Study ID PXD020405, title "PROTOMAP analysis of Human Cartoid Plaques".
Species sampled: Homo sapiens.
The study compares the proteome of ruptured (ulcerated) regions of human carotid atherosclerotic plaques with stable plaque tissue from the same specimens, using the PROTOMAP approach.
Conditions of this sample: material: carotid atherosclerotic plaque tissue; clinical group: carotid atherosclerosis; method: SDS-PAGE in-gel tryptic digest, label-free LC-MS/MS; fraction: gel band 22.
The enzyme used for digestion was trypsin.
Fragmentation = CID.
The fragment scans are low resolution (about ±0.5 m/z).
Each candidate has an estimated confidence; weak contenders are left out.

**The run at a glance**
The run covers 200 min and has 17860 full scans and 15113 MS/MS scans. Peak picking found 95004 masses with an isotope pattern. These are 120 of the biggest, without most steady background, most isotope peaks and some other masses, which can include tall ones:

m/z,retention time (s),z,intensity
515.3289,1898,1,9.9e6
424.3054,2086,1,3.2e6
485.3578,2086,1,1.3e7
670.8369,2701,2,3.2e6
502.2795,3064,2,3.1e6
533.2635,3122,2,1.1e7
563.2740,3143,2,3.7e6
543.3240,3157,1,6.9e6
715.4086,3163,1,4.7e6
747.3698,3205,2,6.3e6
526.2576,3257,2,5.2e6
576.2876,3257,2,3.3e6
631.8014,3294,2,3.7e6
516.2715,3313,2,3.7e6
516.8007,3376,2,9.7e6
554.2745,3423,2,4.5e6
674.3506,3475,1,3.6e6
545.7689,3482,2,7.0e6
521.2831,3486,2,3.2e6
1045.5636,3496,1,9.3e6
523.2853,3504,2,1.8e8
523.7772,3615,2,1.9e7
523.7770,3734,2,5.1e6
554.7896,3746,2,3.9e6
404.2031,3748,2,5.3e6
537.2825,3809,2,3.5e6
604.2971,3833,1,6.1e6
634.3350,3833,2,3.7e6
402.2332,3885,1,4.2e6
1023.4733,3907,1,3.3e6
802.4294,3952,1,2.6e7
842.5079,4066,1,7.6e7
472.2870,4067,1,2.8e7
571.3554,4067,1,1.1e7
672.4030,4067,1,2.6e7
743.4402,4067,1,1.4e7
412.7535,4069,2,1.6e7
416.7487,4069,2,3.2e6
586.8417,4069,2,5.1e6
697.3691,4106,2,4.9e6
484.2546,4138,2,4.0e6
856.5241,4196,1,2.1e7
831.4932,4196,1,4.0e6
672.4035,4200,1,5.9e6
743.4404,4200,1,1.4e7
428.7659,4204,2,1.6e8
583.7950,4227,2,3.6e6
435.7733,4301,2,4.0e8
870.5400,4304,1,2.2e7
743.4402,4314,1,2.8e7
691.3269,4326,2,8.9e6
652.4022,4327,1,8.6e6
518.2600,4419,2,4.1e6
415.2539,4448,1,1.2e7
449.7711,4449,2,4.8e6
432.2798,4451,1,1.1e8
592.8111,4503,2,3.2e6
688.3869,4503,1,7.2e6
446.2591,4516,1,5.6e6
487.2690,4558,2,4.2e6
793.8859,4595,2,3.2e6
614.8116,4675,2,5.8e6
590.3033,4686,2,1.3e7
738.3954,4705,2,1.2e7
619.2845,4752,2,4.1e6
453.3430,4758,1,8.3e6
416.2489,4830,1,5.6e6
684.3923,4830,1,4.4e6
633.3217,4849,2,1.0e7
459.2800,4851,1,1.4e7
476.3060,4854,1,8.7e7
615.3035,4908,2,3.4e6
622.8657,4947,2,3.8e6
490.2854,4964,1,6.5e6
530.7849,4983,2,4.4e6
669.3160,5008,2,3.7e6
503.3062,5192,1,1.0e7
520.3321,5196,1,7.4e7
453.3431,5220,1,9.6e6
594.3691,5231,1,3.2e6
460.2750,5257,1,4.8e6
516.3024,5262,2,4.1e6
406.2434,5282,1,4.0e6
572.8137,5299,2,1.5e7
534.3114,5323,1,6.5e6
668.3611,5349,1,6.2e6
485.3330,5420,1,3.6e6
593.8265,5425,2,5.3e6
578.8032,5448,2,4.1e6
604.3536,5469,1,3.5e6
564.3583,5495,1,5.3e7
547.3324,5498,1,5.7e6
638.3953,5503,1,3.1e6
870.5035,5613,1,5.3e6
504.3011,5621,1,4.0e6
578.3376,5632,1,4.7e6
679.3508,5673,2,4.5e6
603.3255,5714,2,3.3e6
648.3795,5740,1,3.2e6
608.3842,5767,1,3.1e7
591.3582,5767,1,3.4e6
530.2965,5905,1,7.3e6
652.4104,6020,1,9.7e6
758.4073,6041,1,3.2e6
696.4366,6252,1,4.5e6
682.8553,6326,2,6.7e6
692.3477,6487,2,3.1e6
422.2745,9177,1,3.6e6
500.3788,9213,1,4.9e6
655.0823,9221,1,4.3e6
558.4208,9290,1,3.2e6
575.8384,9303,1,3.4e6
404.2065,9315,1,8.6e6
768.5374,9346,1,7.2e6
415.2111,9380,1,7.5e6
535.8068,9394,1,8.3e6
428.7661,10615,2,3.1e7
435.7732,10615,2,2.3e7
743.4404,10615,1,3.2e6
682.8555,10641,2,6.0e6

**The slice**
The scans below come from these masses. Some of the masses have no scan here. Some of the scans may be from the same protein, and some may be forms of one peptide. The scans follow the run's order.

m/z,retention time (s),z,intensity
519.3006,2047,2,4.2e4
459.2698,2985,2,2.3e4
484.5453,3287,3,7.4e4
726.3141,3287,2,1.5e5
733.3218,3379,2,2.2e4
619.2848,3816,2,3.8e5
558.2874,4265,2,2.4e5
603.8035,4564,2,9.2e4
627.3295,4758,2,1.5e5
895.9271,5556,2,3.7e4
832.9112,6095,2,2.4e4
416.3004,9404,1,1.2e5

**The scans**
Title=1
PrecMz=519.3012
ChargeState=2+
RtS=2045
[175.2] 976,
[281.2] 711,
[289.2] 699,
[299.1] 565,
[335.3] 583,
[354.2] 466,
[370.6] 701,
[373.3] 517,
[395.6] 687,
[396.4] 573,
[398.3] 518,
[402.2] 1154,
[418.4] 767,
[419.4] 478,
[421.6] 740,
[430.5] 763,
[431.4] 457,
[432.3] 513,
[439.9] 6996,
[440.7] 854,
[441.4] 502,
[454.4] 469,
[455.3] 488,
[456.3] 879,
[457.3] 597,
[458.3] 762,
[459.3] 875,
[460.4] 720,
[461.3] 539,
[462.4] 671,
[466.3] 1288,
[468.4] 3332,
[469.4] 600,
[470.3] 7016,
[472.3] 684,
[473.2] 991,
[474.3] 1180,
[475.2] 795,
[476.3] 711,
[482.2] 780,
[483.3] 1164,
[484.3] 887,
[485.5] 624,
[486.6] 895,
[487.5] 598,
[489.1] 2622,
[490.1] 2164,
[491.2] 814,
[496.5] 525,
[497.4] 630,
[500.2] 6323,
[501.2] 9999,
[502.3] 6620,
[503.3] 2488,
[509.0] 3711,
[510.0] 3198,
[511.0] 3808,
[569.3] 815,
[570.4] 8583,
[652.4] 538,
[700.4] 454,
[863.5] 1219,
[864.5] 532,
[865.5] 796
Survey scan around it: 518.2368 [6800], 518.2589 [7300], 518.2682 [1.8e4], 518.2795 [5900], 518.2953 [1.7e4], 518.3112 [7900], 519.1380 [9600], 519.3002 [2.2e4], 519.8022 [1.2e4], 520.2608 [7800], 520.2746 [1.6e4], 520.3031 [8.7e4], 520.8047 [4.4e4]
Peak labels: y1 +R = 175.2; y3 +RA = 402.2; y4 +V = 501.2; b8 = 863.5
Peptide call: REGPPVRAR (75%); other (25%)
From: Unconventional myosin-XV (MYO15A, Q9UKN7), if the peptide is right

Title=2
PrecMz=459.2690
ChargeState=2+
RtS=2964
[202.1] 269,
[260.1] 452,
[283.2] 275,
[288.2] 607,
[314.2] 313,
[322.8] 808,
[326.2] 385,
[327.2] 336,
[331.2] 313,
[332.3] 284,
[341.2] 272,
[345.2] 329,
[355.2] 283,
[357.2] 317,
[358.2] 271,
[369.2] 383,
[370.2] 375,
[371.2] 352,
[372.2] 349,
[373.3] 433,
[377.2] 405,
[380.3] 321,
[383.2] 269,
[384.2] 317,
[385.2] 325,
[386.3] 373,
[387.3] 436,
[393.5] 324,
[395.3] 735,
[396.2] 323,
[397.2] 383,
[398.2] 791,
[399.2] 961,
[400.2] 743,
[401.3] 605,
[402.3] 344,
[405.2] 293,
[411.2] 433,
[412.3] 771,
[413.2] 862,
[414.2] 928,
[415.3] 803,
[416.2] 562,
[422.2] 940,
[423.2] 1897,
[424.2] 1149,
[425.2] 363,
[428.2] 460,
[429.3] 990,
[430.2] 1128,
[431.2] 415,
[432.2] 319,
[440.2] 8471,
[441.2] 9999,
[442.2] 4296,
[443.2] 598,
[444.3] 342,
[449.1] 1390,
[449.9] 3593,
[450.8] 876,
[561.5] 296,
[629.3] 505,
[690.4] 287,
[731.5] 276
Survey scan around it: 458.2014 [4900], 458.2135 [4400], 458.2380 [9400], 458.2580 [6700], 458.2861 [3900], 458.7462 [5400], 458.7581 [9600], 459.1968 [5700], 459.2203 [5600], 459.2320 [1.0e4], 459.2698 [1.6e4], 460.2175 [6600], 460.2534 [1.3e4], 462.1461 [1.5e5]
Peak labels: a2 = 260.1; p-H2O 2+ = 449.9
Peptide call: MRVSGVLR (60%); other (40%)
From: Protein FAM3D (FAM3D, Q96BQ1), if the peptide is right

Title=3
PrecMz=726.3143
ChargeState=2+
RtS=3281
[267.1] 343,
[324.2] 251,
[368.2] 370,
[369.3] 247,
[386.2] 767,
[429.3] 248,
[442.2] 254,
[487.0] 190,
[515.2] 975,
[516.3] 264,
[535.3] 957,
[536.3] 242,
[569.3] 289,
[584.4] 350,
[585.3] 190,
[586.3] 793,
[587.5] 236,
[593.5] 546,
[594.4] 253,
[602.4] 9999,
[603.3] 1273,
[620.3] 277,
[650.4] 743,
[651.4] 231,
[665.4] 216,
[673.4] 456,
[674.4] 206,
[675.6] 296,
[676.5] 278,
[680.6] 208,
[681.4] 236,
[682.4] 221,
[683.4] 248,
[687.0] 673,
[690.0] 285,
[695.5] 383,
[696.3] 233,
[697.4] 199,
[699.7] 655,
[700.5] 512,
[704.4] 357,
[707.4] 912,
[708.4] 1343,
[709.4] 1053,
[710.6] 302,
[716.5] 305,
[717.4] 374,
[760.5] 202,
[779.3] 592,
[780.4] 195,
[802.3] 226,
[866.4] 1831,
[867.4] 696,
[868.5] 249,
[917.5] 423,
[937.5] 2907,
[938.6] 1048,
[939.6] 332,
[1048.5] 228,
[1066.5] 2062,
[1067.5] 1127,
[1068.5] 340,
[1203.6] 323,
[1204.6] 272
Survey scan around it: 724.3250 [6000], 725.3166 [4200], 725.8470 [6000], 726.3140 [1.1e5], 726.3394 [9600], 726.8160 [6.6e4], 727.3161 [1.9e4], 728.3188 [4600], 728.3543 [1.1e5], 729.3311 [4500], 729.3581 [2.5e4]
Peak labels: y4 = 535.3; y5 +D = 650.4; y6 +E = 779.3; y7 +S = 866.4; y8 +A = 937.5; y9 +E = 1066.5; y10 +H = 1203.6; y10 2+ = 602.4; b3 +TFH = 386.2; b4 +E = 515.2; b5 +A = 586.3; b6 +S = 673.4; b7 +E = 802.3; b8 +D = 917.5; y9-H2O = 1048.5; b3-H2O = 368.2; p-H2O 2+ = 717.4; b4 iso1 = 516.3; y4 iso1 = 536.3; b5 iso1 = 587.5; y5 iso1 = 651.4; b6 iso1 = 674.4; y6 iso1 = 780.4; y7 iso1 = 867.4; y8 iso1 = 938.6; y9 iso1 = 1067.5; y10 iso1 = 1204.6
Peptide call: TFHEASEDC[Carbamidomethyl]ISR (99%)
From: Tetranectin (CLEC3B, P05452)

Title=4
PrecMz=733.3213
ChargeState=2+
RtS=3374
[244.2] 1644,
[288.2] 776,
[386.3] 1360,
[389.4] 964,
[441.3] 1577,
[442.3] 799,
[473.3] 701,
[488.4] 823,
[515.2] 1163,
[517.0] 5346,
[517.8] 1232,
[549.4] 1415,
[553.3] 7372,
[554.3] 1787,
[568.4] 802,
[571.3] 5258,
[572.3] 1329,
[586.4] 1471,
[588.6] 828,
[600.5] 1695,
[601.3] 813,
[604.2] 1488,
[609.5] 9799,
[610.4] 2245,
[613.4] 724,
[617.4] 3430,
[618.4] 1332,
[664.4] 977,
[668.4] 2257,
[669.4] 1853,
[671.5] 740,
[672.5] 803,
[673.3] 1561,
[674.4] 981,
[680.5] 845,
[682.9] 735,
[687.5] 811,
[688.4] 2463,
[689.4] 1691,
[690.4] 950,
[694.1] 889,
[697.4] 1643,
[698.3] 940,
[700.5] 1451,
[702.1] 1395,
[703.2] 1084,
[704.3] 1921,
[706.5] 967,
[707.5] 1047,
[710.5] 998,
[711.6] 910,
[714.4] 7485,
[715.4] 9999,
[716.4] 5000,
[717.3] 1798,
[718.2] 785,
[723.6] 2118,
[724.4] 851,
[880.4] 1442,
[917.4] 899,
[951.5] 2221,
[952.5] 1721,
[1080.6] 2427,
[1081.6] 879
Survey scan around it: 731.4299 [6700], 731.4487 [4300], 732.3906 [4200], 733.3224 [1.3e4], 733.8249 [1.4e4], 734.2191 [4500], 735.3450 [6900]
Compared with scan 3, the neutral mass is about 14.01 Da heavier. Recurring here: that scan's b3, b4, b5, b6 and b8. Moved by the same mass: that scan's y4 to 549.4, y5 to 664.4, y7 to 880.4, y8 to 951.5, y9 to 1080.6.
Peak labels: y4 = 549.4; y5 +D = 664.4; y7 +SE = 880.4; y8 +A = 951.5; y9 +E = 1080.6; y10 2+ +H = 609.5; y11 2+ +F = 682.9; b3 +TFH = 386.3; b4 +E = 515.2; b5 +A = 586.4; b6 +S = 673.3; b8 +ED = 917.4; y2-H2O = 244.2; b5-H2O = 568.4; y8 iso1 = 952.5; y9 iso1 = 1081.6
Peptide call: TFHEASEDC[Propionamide]ISR (70%); other (30%)
From: Tetranectin (CLEC3B, P05452), if the peptide is right

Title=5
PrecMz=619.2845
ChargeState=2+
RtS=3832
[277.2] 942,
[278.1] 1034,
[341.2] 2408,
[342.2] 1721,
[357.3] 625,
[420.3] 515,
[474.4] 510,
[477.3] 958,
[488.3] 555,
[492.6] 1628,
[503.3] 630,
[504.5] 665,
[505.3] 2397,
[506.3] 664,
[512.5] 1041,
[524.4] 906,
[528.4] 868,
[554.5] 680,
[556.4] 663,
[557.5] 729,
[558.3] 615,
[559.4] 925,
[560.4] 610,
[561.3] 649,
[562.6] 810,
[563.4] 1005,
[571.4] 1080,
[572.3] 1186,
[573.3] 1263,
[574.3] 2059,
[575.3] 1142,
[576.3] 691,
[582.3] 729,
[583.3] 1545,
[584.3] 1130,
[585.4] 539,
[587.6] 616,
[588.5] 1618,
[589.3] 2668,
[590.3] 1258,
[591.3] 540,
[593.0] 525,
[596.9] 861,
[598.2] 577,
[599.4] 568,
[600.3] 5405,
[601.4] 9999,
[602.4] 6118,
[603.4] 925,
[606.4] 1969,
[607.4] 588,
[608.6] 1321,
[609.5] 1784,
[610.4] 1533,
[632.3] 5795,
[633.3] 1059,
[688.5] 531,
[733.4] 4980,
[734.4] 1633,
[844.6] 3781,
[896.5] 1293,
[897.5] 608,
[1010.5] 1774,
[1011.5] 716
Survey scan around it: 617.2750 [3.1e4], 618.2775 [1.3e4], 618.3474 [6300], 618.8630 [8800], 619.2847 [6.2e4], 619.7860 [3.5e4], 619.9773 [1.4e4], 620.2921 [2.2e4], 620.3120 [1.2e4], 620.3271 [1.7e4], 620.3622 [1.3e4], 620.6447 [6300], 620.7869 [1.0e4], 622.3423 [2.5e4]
Peak labels: y3 +MNR = 420.3; y5 +PD = 632.3; y6 +T = 733.4; y7 +Y = 896.5; y8 +N = 1010.5; b3 +INN = 342.2; b4 +Y = 505.3; b5 +T = 606.4; b4-NH3 = 488.3; b5-NH3 = 589.3; a4 = 477.3; b4 iso1 = 506.3; b5-NH3 iso1 = 590.3; b5 iso1 = 607.4; y5 iso1 = 633.3; y6 iso1 = 734.4; y7 iso1 = 897.5; y8 iso1 = 1011.5
Peptide call: INNYTPDMNR (99%)
From: Macrophage metalloelastase (MMP12, P39900)

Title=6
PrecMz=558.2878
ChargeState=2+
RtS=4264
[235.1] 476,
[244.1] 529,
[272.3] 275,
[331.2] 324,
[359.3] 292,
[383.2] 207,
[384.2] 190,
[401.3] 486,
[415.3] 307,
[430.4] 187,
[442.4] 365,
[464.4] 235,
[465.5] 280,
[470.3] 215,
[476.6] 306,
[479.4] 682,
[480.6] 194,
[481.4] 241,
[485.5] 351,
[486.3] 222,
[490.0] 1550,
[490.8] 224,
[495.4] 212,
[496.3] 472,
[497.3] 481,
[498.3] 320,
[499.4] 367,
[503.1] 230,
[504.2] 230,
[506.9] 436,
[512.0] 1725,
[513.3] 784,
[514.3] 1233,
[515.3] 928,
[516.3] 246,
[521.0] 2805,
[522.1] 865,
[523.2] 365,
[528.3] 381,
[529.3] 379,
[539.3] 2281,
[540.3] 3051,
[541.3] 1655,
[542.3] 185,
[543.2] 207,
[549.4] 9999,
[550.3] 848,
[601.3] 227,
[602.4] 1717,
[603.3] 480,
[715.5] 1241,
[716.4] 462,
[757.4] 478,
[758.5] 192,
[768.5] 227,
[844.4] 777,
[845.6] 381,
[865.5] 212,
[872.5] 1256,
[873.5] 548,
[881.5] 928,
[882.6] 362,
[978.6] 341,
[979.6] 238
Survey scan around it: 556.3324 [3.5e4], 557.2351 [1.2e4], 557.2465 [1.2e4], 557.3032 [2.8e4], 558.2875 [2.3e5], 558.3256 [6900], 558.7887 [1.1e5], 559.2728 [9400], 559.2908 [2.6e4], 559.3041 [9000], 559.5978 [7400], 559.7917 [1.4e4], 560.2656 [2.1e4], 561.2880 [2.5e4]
Peak labels: y4 = 359.3; y5 +R = 515.3; y6 +S = 602.4; y7 +L = 715.5; b3 +TGL = 272.3; b4 +E = 401.3; b5 +L = 514.3; b6 +S = 601.3; b7 +R = 757.4; b8 +D = 872.5; b10 2+ +PA = 521.0; b4-H2O = 383.2; b5-H2O = 496.3; b10-H2O 2+ = 512.0; p-H2O 2+ = 549.4; y5 iso1 = 516.3; y6 iso1 = 603.3; y7 iso1 = 716.4; b7 iso1 = 758.5; b8 iso1 = 873.5
Peptide call: TGLELSRDPAG (99%)
From: Phospholipid transfer protein (PLTP, P55058)

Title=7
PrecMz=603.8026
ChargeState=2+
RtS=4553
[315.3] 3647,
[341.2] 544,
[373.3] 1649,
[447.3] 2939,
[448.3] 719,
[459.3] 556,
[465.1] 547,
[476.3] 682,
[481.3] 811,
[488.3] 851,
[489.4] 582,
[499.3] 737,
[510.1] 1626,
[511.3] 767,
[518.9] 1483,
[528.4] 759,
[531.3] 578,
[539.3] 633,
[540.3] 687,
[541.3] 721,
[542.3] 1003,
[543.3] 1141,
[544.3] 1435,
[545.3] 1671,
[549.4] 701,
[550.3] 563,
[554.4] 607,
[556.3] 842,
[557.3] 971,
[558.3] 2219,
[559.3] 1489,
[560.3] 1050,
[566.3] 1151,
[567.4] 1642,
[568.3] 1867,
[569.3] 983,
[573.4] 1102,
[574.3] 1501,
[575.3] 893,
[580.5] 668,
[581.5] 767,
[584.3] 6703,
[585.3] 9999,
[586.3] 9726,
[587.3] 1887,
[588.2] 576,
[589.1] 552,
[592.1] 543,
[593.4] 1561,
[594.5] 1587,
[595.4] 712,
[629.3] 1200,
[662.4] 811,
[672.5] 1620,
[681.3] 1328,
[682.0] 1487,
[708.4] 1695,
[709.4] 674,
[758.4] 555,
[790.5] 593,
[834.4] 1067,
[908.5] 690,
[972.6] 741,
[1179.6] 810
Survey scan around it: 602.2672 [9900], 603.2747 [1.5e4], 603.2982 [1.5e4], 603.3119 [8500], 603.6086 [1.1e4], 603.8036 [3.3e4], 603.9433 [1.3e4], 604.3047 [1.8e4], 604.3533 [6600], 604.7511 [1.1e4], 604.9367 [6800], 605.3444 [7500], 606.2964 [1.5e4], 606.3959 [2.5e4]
Peak labels: y3 +PKE = 373.3; y4 +D = 488.3; y5 +G = 545.3; y6 +Y = 708.4; y8 +SL = 908.5; y9 2+ +Q = 518.9; b5 = 499.3; b6 +Y = 662.4; b8 +GD = 834.4; y5-NH3 = 528.4; b5-H2O = 481.3; y6 iso1 = 709.4
Peptide call: GIQSLYGDPKE (90%)
From: Macrophage metalloelastase (MMP12, P39900)

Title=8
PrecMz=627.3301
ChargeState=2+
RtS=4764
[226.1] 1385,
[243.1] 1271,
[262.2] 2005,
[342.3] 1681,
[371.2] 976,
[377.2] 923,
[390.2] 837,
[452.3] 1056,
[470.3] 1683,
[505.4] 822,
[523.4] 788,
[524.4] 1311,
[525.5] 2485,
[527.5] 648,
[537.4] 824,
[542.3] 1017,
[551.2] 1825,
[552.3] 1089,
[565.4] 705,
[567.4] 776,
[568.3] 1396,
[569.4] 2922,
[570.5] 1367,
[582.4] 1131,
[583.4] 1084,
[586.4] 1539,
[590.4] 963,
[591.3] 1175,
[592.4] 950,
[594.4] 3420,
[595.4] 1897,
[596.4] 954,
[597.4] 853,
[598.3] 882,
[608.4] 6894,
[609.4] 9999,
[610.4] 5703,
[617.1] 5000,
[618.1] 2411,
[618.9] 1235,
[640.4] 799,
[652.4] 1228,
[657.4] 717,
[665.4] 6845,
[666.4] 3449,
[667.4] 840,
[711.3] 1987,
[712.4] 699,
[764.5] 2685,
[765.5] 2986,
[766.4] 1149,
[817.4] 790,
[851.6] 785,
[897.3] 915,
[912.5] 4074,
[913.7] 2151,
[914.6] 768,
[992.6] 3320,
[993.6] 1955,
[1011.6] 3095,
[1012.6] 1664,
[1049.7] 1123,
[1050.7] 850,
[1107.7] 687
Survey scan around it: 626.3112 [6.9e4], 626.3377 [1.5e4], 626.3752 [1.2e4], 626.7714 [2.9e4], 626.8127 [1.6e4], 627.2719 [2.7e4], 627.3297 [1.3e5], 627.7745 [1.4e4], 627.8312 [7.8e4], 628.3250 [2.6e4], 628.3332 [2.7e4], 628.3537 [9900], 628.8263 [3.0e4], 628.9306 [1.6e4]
Peak labels: y2 +DK = 262.2; y3 +D = 377.2; y4 +K = 505.4; y5 +F = 652.4; y6 +L = 765.5; y7 +F = 912.5; y8 +V = 1011.6; b2 +NQ = 243.1; b3 +V = 342.3; b8 = 992.6; b9 +D = 1107.7; b2-NH3 = 226.1; y6 iso1 = 766.4; y7 iso1 = 913.7; y8 iso1 = 1012.6
Peptide call: NQVFLFKDDK (99%)
From: Macrophage metalloelastase (MMP12, P39900)

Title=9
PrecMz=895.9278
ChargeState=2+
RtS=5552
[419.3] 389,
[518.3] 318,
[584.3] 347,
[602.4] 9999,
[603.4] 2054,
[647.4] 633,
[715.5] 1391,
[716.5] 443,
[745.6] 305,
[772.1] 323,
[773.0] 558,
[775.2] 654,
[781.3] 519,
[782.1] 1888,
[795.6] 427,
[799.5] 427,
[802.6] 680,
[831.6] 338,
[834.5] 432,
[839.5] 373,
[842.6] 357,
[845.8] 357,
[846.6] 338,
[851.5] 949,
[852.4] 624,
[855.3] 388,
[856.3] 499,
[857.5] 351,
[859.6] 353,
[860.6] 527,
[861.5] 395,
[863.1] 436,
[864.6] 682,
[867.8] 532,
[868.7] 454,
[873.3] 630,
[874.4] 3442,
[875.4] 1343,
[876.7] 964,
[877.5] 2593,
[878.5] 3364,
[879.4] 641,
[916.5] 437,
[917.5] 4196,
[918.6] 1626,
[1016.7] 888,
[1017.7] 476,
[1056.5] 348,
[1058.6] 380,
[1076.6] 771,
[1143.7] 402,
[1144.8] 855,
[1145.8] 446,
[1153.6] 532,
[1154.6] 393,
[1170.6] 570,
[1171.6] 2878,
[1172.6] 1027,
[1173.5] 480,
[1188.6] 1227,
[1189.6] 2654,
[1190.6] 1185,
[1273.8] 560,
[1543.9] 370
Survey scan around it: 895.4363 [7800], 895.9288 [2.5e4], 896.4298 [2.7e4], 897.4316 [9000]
Peak labels: y6 = 602.4; y7 +L = 715.5; y8 +S = 802.6; y9 +N = 916.5; y11 +QV = 1143.7; b4 = 518.3; b5 +E = 647.4; b6 +Q = 775.2; b7 +V = 874.4; b10 +NSL = 1188.6; y6-H2O = 584.3; y14-H2O = 1543.9; b7-H2O = 856.3; b10-H2O = 1170.6; b10-NH3 = 1171.6; y6 iso1 = 603.4; y7 iso1 = 716.5; b7 iso1 = 875.4; b10-NH3 iso1 = 1172.6
Peptide call: DIC[Carbamidomethyl]EEQVNSLPGSITK picked at isotope +1 (90%)
From: Complement C3 (C3, P01024)

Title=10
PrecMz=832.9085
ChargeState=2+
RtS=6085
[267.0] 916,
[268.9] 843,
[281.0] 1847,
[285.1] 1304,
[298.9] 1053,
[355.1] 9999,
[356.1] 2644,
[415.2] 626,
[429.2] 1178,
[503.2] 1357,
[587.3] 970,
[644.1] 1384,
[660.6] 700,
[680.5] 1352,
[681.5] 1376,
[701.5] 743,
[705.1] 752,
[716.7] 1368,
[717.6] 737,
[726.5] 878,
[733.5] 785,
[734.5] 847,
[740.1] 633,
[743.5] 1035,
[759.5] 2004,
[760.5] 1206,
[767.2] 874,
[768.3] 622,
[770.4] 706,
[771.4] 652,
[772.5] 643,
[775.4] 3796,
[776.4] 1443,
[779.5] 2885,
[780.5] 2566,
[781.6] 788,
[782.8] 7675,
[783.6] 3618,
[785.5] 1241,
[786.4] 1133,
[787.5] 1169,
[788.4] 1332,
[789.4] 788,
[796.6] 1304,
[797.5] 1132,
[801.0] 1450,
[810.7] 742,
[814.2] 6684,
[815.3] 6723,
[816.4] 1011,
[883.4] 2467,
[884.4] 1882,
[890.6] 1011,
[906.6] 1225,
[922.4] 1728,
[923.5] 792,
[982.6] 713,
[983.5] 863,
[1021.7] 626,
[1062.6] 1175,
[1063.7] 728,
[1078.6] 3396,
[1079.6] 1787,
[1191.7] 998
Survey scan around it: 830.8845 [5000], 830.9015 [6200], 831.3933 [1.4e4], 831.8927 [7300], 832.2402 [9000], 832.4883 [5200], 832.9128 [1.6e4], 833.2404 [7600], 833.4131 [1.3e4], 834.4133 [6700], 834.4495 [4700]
Peak labels: y6 = 775.4; y7 +M[Oxidation] = 922.4; y8 +V = 1021.7; y9 +G = 1078.6; y10 +I = 1191.7; y11 2+ +Q = 660.6; y13 2+ +ML = 782.8; b5 = 587.3; b6 +G = 644.1; b7 +V = 743.5; b8 +M[Oxidation] = 890.6; b7-NH3 = 726.5; y6 iso1 = 776.4; y7 iso1 = 923.5; y9 iso1 = 1079.6
Peptide call: TMLQIGVM[Oxidation]PM[Oxidation]LNER (99%)
From: Phospholipid transfer protein (PLTP, P55058)

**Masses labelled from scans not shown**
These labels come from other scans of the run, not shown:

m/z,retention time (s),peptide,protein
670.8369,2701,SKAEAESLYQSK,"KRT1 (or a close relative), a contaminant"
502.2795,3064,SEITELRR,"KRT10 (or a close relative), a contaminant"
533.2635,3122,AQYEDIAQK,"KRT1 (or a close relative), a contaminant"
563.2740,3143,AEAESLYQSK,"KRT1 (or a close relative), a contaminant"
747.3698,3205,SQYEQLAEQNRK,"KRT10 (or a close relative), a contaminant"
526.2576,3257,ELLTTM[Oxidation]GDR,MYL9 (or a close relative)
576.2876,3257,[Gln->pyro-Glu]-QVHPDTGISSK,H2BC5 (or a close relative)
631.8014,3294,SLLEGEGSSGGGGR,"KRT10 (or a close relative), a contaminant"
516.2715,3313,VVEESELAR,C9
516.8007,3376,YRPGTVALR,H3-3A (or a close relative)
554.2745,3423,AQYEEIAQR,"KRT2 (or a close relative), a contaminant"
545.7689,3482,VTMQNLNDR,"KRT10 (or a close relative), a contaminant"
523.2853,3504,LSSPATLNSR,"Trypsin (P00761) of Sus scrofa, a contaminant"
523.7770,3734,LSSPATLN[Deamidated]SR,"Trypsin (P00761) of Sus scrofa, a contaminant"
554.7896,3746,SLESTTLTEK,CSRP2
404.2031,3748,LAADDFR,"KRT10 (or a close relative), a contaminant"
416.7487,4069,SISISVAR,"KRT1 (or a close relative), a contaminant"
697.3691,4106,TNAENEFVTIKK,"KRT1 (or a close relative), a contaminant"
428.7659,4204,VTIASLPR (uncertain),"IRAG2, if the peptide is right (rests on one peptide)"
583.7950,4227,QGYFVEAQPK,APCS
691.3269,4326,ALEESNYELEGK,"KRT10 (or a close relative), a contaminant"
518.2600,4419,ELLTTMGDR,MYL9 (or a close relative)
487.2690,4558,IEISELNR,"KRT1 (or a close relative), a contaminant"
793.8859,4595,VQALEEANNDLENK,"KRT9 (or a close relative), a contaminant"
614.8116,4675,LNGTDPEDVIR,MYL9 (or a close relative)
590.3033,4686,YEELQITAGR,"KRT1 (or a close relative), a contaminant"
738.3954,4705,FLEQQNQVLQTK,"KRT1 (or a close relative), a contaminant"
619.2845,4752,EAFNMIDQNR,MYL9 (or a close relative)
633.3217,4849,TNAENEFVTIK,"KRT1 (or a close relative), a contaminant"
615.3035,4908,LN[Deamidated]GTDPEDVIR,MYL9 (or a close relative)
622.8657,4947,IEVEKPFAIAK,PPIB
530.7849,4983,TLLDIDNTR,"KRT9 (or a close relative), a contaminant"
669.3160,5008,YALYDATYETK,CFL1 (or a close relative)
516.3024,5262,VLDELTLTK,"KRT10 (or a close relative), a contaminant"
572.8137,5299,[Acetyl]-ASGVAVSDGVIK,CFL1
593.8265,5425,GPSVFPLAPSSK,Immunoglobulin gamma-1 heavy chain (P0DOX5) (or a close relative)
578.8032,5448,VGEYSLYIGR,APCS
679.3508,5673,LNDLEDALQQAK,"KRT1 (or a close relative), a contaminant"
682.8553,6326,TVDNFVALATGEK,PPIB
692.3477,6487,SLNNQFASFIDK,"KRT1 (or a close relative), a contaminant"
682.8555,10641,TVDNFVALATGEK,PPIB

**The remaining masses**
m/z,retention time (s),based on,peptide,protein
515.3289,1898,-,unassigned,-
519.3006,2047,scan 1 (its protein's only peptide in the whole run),REGPPVRAR (uncertain),"MYO15A, if the peptide is right (rests on one peptide)"
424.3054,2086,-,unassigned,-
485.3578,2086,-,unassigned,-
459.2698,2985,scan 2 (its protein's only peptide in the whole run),MRVSGVLR (uncertain),"FAM3D, if the peptide is right (rests on one peptide)"
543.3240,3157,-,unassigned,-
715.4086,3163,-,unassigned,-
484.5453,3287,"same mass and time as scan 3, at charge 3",TFHEASEDC[Carbamidomethyl]ISR,CLEC3B
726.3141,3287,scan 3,TFHEASEDC[Carbamidomethyl]ISR,CLEC3B
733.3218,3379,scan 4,TFHEASEDC[Propionamide]ISR (uncertain),"CLEC3B, if the peptide is right"
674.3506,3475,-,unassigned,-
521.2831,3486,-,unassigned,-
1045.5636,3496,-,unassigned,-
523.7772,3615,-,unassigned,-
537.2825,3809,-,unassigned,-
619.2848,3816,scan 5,INNYTPDMNR,MMP12
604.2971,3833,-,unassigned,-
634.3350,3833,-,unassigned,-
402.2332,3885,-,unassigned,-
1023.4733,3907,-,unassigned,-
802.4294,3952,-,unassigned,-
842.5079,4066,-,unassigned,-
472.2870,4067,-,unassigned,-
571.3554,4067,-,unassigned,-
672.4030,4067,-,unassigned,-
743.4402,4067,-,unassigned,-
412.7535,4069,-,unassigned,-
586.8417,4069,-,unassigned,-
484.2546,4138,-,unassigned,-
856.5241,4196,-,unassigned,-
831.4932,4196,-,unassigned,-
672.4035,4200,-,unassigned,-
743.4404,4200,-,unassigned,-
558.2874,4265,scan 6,TGLELSRDPAG,PLTP
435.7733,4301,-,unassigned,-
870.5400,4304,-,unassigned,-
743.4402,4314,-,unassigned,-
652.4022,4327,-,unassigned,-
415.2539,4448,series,"probably a PEG-type polymer or detergent, in a series with steps of C2H4O",-
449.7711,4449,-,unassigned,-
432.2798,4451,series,"probably a PEG-type polymer or detergent, in a series with steps of C2H4O",-
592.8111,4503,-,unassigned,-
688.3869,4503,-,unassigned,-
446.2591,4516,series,"probably a PEG-type polymer or detergent, in a series with steps of C2H4O",-
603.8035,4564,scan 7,GIQSLYGDPKE,MMP12
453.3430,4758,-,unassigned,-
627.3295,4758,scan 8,NQVFLFKDDK,MMP12
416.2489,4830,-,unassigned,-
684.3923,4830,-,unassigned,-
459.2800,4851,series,"probably a PEG-type polymer or detergent, in a series with steps of C2H4O",-
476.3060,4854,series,"probably a PEG-type polymer or detergent, in a series with steps of C2H4O",-
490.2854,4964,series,"probably a PEG-type polymer or detergent, in a series with steps of C2H4O",-
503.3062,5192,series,"probably a PEG-type polymer or detergent, in a series with steps of C2H4O",-
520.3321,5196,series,"probably a PEG-type polymer or detergent, in a series with steps of C2H4O",-
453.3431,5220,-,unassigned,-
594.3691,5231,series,"probably a PEG-type polymer or detergent, in a series with steps of C2H4O",-
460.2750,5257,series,"probably a PEG-type polymer or detergent, in a series with steps of C2H4O",-
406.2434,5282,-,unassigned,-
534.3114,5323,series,"probably a PEG-type polymer or detergent, in a series with steps of C2H4O",-
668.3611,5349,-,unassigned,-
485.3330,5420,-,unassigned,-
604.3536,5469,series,"probably a PEG-type polymer or detergent, in a series with steps of C2H4O",-
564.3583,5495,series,"probably a PEG-type polymer or detergent, in a series with steps of C2H4O",-
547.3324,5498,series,"probably a PEG-type polymer or detergent, in a series with steps of C2H4O",-
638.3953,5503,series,"probably a PEG-type polymer or detergent, in a series with steps of C2H4O",-
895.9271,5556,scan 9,DIC[Carbamidomethyl]EEQVNSLPGSITK picked at isotope +1,C3
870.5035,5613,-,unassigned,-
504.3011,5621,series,"probably a PEG-type polymer or detergent, in a series with steps of C2H4O",-
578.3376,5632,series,"probably a PEG-type polymer or detergent, in a series with steps of C2H4O",-
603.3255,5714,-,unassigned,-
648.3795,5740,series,"probably a PEG-type polymer or detergent, in a series with steps of C2H4O",-
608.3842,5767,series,"probably a PEG-type polymer or detergent, in a series with steps of C2H4O",-
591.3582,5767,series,"probably a PEG-type polymer or detergent, in a series with steps of C2H4O",-
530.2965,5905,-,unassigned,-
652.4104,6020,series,"probably a PEG-type polymer or detergent, in a series with steps of C2H4O",-
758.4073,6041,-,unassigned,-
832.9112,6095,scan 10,TMLQIGVM[Oxidation]PM[Oxidation]LNER,PLTP
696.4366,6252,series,"probably a PEG-type polymer or detergent, in a series with steps of C2H4O",-
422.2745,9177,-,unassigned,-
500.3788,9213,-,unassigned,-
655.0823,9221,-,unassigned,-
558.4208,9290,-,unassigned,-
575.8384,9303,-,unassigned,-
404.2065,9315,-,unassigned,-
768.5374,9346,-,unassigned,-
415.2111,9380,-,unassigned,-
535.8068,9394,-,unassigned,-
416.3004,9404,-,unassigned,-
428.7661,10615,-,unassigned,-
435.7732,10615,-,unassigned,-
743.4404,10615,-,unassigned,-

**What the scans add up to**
- Scans 5, 7 and 8: 3 peptides of Macrophage metalloelastase (MMP12, P39900). These scans cover residues 118-127, 257-267 and 342-351 of its 470 residues.
- Scans 6 and 10: 2 peptides of Phospholipid transfer protein (PLTP, P55058). These scans cover residues 127-137 and 416-429 of its 493 residues.